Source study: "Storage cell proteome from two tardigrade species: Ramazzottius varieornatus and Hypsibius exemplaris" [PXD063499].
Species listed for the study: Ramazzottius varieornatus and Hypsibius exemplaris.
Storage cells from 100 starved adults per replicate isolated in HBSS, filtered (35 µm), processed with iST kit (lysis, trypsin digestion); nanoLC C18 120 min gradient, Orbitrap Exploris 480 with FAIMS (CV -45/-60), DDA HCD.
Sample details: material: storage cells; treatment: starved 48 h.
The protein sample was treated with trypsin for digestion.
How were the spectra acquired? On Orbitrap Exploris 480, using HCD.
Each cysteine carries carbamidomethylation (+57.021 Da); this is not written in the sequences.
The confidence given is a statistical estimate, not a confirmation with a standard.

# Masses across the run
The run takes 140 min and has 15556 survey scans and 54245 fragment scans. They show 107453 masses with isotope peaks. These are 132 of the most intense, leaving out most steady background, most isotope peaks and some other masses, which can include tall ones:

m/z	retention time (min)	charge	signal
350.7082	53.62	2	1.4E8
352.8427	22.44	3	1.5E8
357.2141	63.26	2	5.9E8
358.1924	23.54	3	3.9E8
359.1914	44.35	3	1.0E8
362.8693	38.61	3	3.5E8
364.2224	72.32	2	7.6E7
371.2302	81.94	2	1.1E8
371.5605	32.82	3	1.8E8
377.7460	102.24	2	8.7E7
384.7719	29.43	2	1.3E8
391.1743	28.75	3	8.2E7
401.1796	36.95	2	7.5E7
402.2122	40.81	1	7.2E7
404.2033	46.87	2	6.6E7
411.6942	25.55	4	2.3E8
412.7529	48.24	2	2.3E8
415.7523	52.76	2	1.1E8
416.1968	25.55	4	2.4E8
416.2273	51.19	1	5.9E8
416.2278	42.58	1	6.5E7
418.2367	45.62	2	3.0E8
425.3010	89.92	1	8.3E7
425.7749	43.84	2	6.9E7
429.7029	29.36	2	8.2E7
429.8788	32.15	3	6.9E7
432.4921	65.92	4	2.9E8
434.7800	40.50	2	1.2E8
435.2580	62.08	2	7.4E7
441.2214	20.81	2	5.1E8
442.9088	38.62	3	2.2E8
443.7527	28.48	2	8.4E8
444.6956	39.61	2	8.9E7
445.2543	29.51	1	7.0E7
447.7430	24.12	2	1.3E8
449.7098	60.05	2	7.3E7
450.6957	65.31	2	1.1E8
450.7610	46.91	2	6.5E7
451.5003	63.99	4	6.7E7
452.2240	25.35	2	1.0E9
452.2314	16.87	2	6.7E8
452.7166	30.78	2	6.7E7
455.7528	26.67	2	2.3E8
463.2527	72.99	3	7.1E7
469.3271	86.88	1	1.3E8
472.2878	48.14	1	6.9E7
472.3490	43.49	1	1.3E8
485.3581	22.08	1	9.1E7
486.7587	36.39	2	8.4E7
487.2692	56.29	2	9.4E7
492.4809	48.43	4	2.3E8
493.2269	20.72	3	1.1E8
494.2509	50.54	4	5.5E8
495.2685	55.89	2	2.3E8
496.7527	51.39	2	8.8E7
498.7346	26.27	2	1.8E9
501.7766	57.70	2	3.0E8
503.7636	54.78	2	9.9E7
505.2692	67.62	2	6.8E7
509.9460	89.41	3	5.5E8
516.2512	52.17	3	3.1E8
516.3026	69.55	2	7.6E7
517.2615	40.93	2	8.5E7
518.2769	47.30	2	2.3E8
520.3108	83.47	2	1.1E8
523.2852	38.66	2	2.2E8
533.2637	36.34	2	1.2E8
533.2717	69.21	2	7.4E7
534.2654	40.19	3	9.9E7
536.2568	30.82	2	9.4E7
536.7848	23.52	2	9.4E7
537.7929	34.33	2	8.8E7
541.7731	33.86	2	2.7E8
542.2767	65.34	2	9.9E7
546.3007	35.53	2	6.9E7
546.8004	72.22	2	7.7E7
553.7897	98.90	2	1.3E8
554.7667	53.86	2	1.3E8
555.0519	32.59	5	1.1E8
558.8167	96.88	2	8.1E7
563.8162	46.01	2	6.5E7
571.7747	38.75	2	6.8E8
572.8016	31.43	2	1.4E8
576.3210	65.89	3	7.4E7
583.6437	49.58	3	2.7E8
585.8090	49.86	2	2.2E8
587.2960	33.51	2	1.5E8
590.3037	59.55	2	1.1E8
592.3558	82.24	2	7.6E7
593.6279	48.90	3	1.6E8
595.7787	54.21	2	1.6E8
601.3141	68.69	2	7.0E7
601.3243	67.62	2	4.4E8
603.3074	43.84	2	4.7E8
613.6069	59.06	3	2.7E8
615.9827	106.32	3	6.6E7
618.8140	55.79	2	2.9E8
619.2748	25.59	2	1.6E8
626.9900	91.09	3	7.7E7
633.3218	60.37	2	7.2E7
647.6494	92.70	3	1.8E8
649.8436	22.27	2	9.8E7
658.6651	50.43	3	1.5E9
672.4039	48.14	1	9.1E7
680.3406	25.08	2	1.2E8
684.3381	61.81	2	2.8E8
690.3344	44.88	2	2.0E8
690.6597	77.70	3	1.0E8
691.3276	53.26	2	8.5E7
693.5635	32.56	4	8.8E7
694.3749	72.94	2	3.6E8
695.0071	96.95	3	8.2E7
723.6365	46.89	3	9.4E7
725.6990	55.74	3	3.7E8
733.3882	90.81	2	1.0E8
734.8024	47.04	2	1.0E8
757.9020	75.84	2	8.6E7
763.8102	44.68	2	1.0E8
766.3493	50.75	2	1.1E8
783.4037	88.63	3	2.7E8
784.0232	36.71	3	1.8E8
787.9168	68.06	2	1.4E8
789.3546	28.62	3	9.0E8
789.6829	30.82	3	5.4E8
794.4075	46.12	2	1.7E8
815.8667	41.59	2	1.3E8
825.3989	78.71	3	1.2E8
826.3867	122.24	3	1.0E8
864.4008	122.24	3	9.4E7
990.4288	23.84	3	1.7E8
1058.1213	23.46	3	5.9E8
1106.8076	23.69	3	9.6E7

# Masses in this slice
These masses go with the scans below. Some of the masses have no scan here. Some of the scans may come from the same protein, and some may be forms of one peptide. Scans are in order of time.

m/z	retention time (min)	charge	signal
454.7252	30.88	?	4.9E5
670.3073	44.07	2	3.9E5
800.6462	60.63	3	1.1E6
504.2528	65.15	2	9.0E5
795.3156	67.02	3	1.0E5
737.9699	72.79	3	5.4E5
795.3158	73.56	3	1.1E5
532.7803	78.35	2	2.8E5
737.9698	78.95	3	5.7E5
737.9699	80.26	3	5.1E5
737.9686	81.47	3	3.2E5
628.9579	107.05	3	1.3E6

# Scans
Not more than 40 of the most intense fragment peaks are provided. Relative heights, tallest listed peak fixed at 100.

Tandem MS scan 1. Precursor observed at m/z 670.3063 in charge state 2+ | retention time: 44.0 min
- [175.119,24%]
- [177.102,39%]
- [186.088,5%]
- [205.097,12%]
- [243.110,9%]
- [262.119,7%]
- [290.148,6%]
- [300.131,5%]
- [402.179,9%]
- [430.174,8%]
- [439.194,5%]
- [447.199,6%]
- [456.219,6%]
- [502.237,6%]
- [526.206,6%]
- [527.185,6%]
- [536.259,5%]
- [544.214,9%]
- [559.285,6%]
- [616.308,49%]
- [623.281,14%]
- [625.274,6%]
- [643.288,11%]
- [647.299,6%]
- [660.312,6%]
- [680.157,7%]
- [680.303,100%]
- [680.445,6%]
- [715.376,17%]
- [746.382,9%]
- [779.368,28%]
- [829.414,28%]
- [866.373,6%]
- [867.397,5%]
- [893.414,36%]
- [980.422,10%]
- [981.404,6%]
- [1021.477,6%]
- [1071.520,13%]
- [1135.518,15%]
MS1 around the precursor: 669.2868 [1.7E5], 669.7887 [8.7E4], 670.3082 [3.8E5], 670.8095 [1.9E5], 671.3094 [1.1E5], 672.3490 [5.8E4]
Peak assignments:
* 680.303 = y6
* 616.308 = y6-CH4SO
* 177.102 = a2
* 893.414 = y8
* 829.414 = y8-CH4SO
* 779.368 = y7
* 175.119 = y1
* 715.376 = y7-CH4SO
* 1135.518 = y11
* 623.281 = y5
* 1071.520 = y11-CH4SO
* 205.097 = b2
* 643.288 = b7-NH3
* 544.214 = b6-NH3
* 243.110 = QN internal
* 430.174 = b5-NH3
* 262.119 = b3
* 290.148 = y2
* 1021.477 = y9
* 559.285 = y5-CH4SO
* 660.312 = b7
* 447.199 = b5
* 502.237 = y9-H2O^2+
* 186.088 = GQ internal
* 300.131 = GQN internal
* 536.259 = y4
Likeliest peptide: GFGGQNVGSM(+15.99)VDR, probability 99%
Protein: HSP20-1 (RvY_01018-1, A0A1D1UF75)

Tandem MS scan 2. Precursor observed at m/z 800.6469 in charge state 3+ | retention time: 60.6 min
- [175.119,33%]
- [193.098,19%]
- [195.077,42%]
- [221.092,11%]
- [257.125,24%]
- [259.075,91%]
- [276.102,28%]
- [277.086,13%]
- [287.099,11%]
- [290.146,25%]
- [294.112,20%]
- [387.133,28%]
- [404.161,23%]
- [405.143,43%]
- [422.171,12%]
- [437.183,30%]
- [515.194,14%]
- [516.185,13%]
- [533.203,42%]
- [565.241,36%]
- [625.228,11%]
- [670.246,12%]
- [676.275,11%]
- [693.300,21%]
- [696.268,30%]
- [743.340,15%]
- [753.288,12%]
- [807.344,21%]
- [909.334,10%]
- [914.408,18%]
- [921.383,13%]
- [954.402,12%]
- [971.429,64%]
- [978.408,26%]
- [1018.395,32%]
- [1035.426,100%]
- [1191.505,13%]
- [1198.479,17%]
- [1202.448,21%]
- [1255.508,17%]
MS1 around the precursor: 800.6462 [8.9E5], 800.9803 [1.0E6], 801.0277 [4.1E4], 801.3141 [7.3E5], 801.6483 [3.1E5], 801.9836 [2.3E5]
Peak assignments:
* 1035.426 = y9
* 259.075 = b2-H2O
* 971.429 = y9-CH4SO
* 405.143 = b3
* 533.203 = b4
* 565.241 = y4
* 175.119 = y1
* 1018.395 = y9-NH3
* 437.183 = y3
* 696.268 = b5
* 276.102 = M(+15.99)Q internal
* 387.133 = b3-H2O
* 978.408 = y8
* 290.146 = y2
* 257.125 = QQ internal
* 404.161 = M(+15.99)QQ internal
* 693.300 = y5
* 807.344 = y6
* 1202.448 = b10
* 193.098 = YG-CO internal
* 914.408 = y8-CH4SO
* 1198.479 = y10
* 1255.508 = y11
* 743.340 = y6-CH4SO
* 515.194 = b4-H2O
* 921.383 = y7
* 277.086 = b2
* 753.288 = b6
* 676.275 = y5-NH3
* 287.099 = DNG internal
* 221.092 = YG internal
Likeliest peptide: (+42.01)-SM(+15.99)QQYGYDNGYGGNNQQM(+15.99)DR, probability 99%
Protein: HSP20-1 (RvY_01018-1, A0A1D1UF75)

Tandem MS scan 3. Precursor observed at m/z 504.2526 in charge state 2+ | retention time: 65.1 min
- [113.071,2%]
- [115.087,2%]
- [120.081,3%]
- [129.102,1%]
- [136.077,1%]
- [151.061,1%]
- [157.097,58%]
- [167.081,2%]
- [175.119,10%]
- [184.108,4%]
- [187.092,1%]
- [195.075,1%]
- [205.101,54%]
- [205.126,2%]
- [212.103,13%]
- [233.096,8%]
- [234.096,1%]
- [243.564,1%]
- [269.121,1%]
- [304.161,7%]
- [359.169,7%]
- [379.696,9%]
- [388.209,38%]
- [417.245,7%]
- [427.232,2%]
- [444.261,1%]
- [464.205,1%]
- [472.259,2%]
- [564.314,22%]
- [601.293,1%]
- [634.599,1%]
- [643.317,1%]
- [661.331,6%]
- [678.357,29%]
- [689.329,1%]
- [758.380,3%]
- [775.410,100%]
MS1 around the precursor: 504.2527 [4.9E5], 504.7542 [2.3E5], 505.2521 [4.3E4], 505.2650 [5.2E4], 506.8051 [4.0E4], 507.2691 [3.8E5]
Peak assignments:
* 775.410 = y6
* 205.101 = a2
* 388.209 = y6^2+
* 678.357 = y5
* 564.314 = y4
* 212.103 = PN internal
* 175.119 = y1
* 379.696 = y6-NH3^2+
* 233.096 = b2
* 417.245 = y3
* 304.161 = y2
* 359.169 = PNF internal
* 661.331 = y5-NH3
* 184.108 = PN-CO internal
* 758.380 = y6-NH3
* 120.081 = imm F
* 472.259 = PNFI internal
Likeliest peptide: TMPNFIER, probability 99%
Protein: HSP20-1 (RvY_01018-1, A0A1D1UF75)

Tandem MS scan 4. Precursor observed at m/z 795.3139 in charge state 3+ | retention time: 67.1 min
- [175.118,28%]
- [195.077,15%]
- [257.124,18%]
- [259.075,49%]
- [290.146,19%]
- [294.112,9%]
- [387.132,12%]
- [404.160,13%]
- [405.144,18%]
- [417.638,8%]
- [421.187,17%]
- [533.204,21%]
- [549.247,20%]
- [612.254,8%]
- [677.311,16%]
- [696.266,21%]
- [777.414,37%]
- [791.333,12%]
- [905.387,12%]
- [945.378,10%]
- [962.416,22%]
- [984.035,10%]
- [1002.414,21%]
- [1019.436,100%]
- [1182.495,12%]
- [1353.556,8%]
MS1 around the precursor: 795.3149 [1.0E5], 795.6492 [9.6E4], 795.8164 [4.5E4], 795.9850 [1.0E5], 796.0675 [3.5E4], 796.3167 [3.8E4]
Against scan 2, the neutral mass is about 16.00 Da lighter. Recurring here: scan 2's b3, b4, b5, y1 and y2. Moved by the same mass: scan 2's y3 to 421.187, y4 to 549.247, y5 to 677.311, y7 to 905.387, y8 to 962.416.
Peak assignments:
* 1019.436 = y9
* 259.075 = b2-H2O
* 175.118 = y1
* 962.416 = y8
* 533.204 = b4
* 696.266 = b5
* 1002.414 = y9-NH3
* 549.247 = y4
* 290.146 = y2
* 257.124 = QQ internal
* 405.144 = b3
* 421.187 = y3
* 677.311 = y5
* 404.160 = y3-NH3
* 1182.495 = y10
* 905.387 = y7
* 387.132 = b3-H2O
* 945.378 = y8-NH3
* 1353.556 = y12
Likeliest peptide: (+42.01)-SM(+15.99)QQYGYDNGYGGNNQQMDR, probability 99%
Protein: HSP20-1 (RvY_01018-1, A0A1D1UF75)

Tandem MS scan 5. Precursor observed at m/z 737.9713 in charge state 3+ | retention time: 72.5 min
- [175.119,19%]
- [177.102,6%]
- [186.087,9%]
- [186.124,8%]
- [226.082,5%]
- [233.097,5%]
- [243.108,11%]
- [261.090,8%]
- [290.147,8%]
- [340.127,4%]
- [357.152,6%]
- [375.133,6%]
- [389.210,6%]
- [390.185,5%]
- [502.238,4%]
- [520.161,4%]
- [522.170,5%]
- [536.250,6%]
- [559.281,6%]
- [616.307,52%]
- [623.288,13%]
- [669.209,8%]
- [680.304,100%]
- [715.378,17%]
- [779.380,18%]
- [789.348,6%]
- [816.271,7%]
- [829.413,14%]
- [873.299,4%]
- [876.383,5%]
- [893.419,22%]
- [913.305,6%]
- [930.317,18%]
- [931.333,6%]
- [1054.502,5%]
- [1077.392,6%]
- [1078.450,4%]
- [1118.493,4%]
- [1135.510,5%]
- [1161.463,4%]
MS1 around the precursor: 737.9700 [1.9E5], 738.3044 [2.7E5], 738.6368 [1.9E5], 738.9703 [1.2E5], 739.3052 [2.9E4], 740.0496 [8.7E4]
Peak assignments:
* 680.304 = y6
* 616.307 = y6-CH4SO
* 893.419 = y8
* 175.119 = y1
* 930.317 = b8
* 779.380 = y7
* 715.378 = y7-CH4SO
* 829.413 = y8-CH4SO
* 623.288 = y5
* 243.108 = QN internal
* 186.087 = GQ internal
* 290.147 = y2
* 261.090 = b2
* 669.209 = b5
* 816.271 = b6
* 375.133 = b3
* 913.305 = b8-NH3
* 357.152 = GGQN internal
* 389.210 = y3
* 559.281 = y5-CH4SO
* 1077.392 = b9
* 536.250 = y4
* 233.097 = a2
* 1135.510 = y11
* 390.185 = y7^2+
* 876.383 = y8-NH3
* 502.238 = y9-H2O^2+
* 1118.493 = y11-NH3
* 873.299 = b7
Likeliest peptide: MENMM(+31.99)FGGFGGQNVGSM(+15.99)VDR, probability 50% or MENM(+31.99)MFGGFGGQNVGSM(+15.99)VDR, probability 40%
Localization is not certain.
Protein: HSP20-1 (RvY_01018-1, A0A1D1UF75)

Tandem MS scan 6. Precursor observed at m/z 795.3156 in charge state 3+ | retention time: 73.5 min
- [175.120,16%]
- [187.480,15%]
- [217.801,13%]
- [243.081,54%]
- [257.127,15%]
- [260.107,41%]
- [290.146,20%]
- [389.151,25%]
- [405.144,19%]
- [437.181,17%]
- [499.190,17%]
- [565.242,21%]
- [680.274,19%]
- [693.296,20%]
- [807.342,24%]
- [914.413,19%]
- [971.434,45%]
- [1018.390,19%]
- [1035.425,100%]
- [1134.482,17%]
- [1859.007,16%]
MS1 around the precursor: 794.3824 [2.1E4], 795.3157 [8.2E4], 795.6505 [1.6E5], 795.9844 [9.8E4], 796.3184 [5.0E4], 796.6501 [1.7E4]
Compared with scan 2, this peptide measures about 15.99 Da lighter. Shared peaks include scan 2's y1, y2, y3, y4, y5, y6 and y9. Moved by the same mass: that scan's b3 to 389.151, b5 to 680.274.
Peak assignments:
* 1035.425 = y9
* 243.081 = b2-H2O
* 971.434 = y9-CH4SO
* 260.107 = MQ internal
* 389.151 = b3
* 807.342 = y6
* 565.242 = y4
* 693.296 = y5
* 290.146 = y2
* 680.274 = b5
* 1018.390 = y9-NH3
* 914.413 = y8-CH4SO
* 499.190 = b4-H2O
* 437.181 = y3
* 175.120 = y1
* 257.127 = QQ internal
Likeliest peptide: (+42.01)-SMQQYGYDNGYGGNNQQM(+15.99)DR, probability 90%
Protein: HSP20-1 (RvY_01018-1, A0A1D1UF75)

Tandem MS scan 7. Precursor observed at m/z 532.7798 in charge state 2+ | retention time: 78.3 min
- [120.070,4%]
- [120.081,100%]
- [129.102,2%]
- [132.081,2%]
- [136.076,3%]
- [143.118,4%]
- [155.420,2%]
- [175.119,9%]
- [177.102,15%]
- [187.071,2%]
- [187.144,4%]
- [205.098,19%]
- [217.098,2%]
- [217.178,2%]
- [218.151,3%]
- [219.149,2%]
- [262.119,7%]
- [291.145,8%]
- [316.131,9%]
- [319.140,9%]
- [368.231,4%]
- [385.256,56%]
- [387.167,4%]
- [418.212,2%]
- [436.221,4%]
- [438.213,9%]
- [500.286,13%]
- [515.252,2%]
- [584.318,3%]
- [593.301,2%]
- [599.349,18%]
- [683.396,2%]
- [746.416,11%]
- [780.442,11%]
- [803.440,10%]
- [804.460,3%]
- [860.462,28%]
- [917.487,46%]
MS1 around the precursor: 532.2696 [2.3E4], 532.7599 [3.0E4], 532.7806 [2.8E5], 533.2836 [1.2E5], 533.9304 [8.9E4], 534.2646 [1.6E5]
Peak assignments:
* 120.081 = imm F
* 385.256 = y3
* 917.487 = y9
* 860.462 = y8
* 205.098 = b2
* 599.349 = y5
* 177.102 = a2
* 500.286 = y4
* 746.416 = y6
* 803.440 = y7
* 319.140 = b4
* 175.119 = y1
* 291.145 = a4
* 262.119 = b3
* 368.231 = y3-NH3
Likeliest peptide: FGGGFVDPIR, probability 99%
Protein: HSP20-1 (RvY_01018-1, A0A1D1UF75)

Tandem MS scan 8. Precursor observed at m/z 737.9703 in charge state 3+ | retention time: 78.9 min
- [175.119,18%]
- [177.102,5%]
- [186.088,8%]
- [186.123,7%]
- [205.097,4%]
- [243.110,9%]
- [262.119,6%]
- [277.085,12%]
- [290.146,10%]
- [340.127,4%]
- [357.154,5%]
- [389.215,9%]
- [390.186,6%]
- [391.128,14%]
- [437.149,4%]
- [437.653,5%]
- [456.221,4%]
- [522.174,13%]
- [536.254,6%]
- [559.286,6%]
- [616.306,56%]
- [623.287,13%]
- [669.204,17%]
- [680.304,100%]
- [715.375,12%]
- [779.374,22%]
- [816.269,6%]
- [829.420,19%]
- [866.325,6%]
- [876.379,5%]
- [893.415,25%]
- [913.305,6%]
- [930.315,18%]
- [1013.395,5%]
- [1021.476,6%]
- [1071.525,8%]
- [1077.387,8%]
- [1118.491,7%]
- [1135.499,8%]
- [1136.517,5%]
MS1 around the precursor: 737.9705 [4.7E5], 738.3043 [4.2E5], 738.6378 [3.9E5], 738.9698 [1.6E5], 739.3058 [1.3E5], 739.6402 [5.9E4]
Peak assignments:
* 680.304 = y6
* 616.306 = y6-CH4SO
* 893.415 = y8
* 779.374 = y7
* 829.420 = y8-CH4SO
* 930.315 = b8
* 175.119 = y1
* 669.204 = b5
* 623.287 = y5
* 715.375 = y7-CH4SO
* 290.146 = y2
* 389.215 = y3
* 243.110 = QN internal
* 1071.525 = y11-CH4SO
* 1077.387 = b9
* 186.088 = GQ internal
* 1118.491 = y11-NH3
* 1021.476 = y9
* 559.286 = y5-CH4SO
* 536.254 = y4
* 262.119 = FGG internal
* 816.269 = b6
* 390.186 = y7^2+
* 876.379 = y8-NH3
* 177.102 = FG-CO internal
* 357.154 = GGQN internal
* 205.097 = FG internal
Likeliest peptide: M(+31.99)ENMMFGGFGGQNVGSM(+15.99)VDR, probability 40% or MENMM(+31.99)FGGFGGQNVGSM(+15.99)VDR, probability 25% or MENM(+31.99)MFGGFGGQNVGSM(+15.99)VDR, probability 20%
Localization is not certain.
Protein: HSP20-1 (RvY_01018-1, A0A1D1UF75)

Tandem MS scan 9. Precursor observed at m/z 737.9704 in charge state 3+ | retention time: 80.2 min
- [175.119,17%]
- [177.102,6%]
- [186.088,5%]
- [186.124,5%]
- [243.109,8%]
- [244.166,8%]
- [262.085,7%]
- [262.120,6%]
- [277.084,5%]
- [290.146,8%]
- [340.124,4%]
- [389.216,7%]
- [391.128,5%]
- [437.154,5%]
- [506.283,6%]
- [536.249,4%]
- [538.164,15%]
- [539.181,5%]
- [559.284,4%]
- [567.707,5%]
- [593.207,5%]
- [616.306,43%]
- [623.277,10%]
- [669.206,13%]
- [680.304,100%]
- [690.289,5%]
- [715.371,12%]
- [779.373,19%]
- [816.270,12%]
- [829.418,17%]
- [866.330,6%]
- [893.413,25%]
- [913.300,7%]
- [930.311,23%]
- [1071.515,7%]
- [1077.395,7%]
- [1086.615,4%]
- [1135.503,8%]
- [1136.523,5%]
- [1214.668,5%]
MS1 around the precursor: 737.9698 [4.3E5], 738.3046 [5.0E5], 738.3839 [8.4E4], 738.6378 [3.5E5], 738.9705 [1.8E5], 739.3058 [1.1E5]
Relative to scan 1, this peptide measures about 872.29 Da heavier. Recurring here: scan 1's y1, y2, y4, y5, y6, y7, y8 and y11. Shifted by that mass: scan 1's b2 to 1077.395 (b9 here).
Peak assignments:
* 680.304 = y6
* 616.306 = y6-CH4SO
* 893.413 = y8
* 930.311 = b8
* 779.373 = y7
* 829.418 = y8-CH4SO
* 175.119 = y1
* 538.164 = b4
* 669.206 = b5
* 816.270 = b6
* 715.371 = y7-CH4SO
* 623.277 = y5
* 243.109 = QN internal
* 290.146 = y2
* 1135.503 = y11
* 1077.395 = b9
* 1071.515 = y11-CH4SO
* 913.300 = b8-NH3
* 389.216 = y3
* 262.120 = FGG internal
* 186.088 = GQ internal
* 536.249 = y4
* 559.284 = y5-CH4SO
Likeliest peptide: M(+31.99)ENMMFGGFGGQNVGSM(+15.99)VDR, probability 70% or MENM(+31.99)MFGGFGGQNVGSM(+15.99)VDR, probability 20%
Localization is not certain.
Protein: HSP20-1 (RvY_01018-1, A0A1D1UF75)

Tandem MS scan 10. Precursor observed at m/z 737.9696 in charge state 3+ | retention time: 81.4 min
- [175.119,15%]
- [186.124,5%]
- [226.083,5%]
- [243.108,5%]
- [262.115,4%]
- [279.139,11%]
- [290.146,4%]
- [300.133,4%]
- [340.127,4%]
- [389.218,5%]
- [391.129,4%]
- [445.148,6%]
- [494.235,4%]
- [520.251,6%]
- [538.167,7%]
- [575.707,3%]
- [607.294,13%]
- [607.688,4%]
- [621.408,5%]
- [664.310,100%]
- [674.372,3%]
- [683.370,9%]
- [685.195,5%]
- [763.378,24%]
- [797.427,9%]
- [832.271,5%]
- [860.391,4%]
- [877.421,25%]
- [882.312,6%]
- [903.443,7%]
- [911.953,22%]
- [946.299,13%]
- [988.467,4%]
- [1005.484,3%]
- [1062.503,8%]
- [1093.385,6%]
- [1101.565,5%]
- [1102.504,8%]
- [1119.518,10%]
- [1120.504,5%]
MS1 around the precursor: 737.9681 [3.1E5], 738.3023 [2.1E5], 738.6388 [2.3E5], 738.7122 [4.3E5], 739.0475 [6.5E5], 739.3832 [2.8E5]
Peak assignments:
* 664.310 = y6
* 877.421 = y8
* 763.378 = y7
* 175.119 = y1
* 607.294 = y5
* 946.299 = b8
* 1119.518 = y11
* 1102.504 = y11-NH3
* 1062.503 = y10
* 538.167 = b4
* 520.251 = y4
* 882.312 = b8-CH4SO
* 1093.385 = b9
* 389.218 = y3
* 685.195 = b5
* 243.108 = QN internal
* 832.271 = b6
* 860.391 = y8-NH3
* 290.146 = y2
* 988.467 = y9-NH3
* 494.235 = y9-H2O^2+
* 300.133 = GQN internal
* 1005.484 = y9
Likeliest peptide: M(+31.99)ENMM(+15.99)FGGFGGQNVGSMVDR, probability 50% or MENM(+31.99)M(+15.99)FGGFGGQNVGSMVDR, probability 35%
Localization is not certain.
Protein: HSP20-1 (RvY_01018-1, A0A1D1UF75)

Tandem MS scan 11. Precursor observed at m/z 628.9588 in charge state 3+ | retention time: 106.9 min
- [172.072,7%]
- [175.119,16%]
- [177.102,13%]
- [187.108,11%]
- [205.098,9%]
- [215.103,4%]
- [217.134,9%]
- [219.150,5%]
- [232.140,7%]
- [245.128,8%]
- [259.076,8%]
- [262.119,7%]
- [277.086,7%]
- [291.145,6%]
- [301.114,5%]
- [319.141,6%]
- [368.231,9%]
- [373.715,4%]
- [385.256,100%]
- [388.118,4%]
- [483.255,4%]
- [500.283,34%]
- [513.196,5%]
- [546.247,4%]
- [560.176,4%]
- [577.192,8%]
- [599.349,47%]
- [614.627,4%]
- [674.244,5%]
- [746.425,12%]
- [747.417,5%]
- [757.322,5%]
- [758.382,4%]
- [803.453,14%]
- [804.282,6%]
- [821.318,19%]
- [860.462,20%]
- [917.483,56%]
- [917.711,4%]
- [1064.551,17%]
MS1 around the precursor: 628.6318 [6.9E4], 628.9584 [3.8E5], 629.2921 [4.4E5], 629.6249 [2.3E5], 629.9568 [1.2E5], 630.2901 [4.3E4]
Compared with scan 7, this peptide measures about 820.31 Da heavier. The peaks in common include that scan's y1, y3, y4, y5, y6, y8 and y9.
Peak assignments:
* 385.256 = y3
* 917.483 = y9
* 599.349 = y5
* 500.283 = y4
* 860.462 = y8
* 821.318 = b7
* 1064.551 = y10
* 175.119 = y1
* 177.102 = FG-CO internal
* 746.425 = y6
* 187.108 = VD-CO internal
* 205.098 = FG internal
* 368.231 = y3-NH3
* 217.134 = PF-CO internal
* 577.192 = b5
* 259.076 = EM(+15.99)-H2O internal
* 245.128 = PF internal
* 262.119 = FGG internal
* 172.072 = b2
* 277.086 = EM(+15.99) internal
* 804.282 = b7-NH3
* 319.141 = FGGG internal
* 513.196 = b5-CH4SO
* 301.114 = b3
* 674.244 = b6
* 215.103 = VD internal
* 373.715 = y6^2+
* 483.255 = y4-NH3
Likeliest peptide: GNEM(+15.99)EPFFGGGFVDPIR, probability 99%
Protein: HSP20-1 (RvY_01018-1, A0A1D1UF75)

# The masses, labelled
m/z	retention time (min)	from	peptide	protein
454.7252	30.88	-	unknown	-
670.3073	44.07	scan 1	GFGGQNVGSM(+15.99)VDR	HSP20-1 (A0A1D1UF75)
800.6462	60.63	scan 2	(+42.01)-SM(+15.99)QQYGYDNGYGGNNQQM(+15.99)DR	HSP20-1 (A0A1D1UF75)
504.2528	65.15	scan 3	TMPNFIER	HSP20-1 (A0A1D1UF75)
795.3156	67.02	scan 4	(+42.01)-SM(+15.99)QQYGYDNGYGGNNQQMDR	HSP20-1 (A0A1D1UF75)
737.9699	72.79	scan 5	MENMM(+31.99)FGGFGGQNVGSM(+15.99)VDR (site uncertain)	HSP20-1 (A0A1D1UF75)
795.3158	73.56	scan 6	(+42.01)-SMQQYGYDNGYGGNNQQM(+15.99)DR	HSP20-1 (A0A1D1UF75)
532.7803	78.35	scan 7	FGGGFVDPIR	HSP20-1 (A0A1D1UF75)
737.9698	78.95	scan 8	M(+31.99)ENMMFGGFGGQNVGSM(+15.99)VDR (site uncertain)	HSP20-1 (A0A1D1UF75)
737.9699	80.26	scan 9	M(+31.99)ENMMFGGFGGQNVGSM(+15.99)VDR (site uncertain)	HSP20-1 (A0A1D1UF75)
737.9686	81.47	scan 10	M(+31.99)ENMM(+15.99)FGGFGGQNVGSMVDR (site uncertain)	HSP20-1 (A0A1D1UF75)
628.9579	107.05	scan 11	GNEM(+15.99)EPFFGGGFVDPIR	HSP20-1 (A0A1D1UF75)

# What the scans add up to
- Scans 1, 2, 3, 4, 5, 6, 7, 8, 9, 10 and 11: 6 peptides of HSP20-1 (RvY_01018-1, A0A1D1UF75). These scans cover residues 2-21, 31-47, 56-75 and 79-86 of its 192 residues.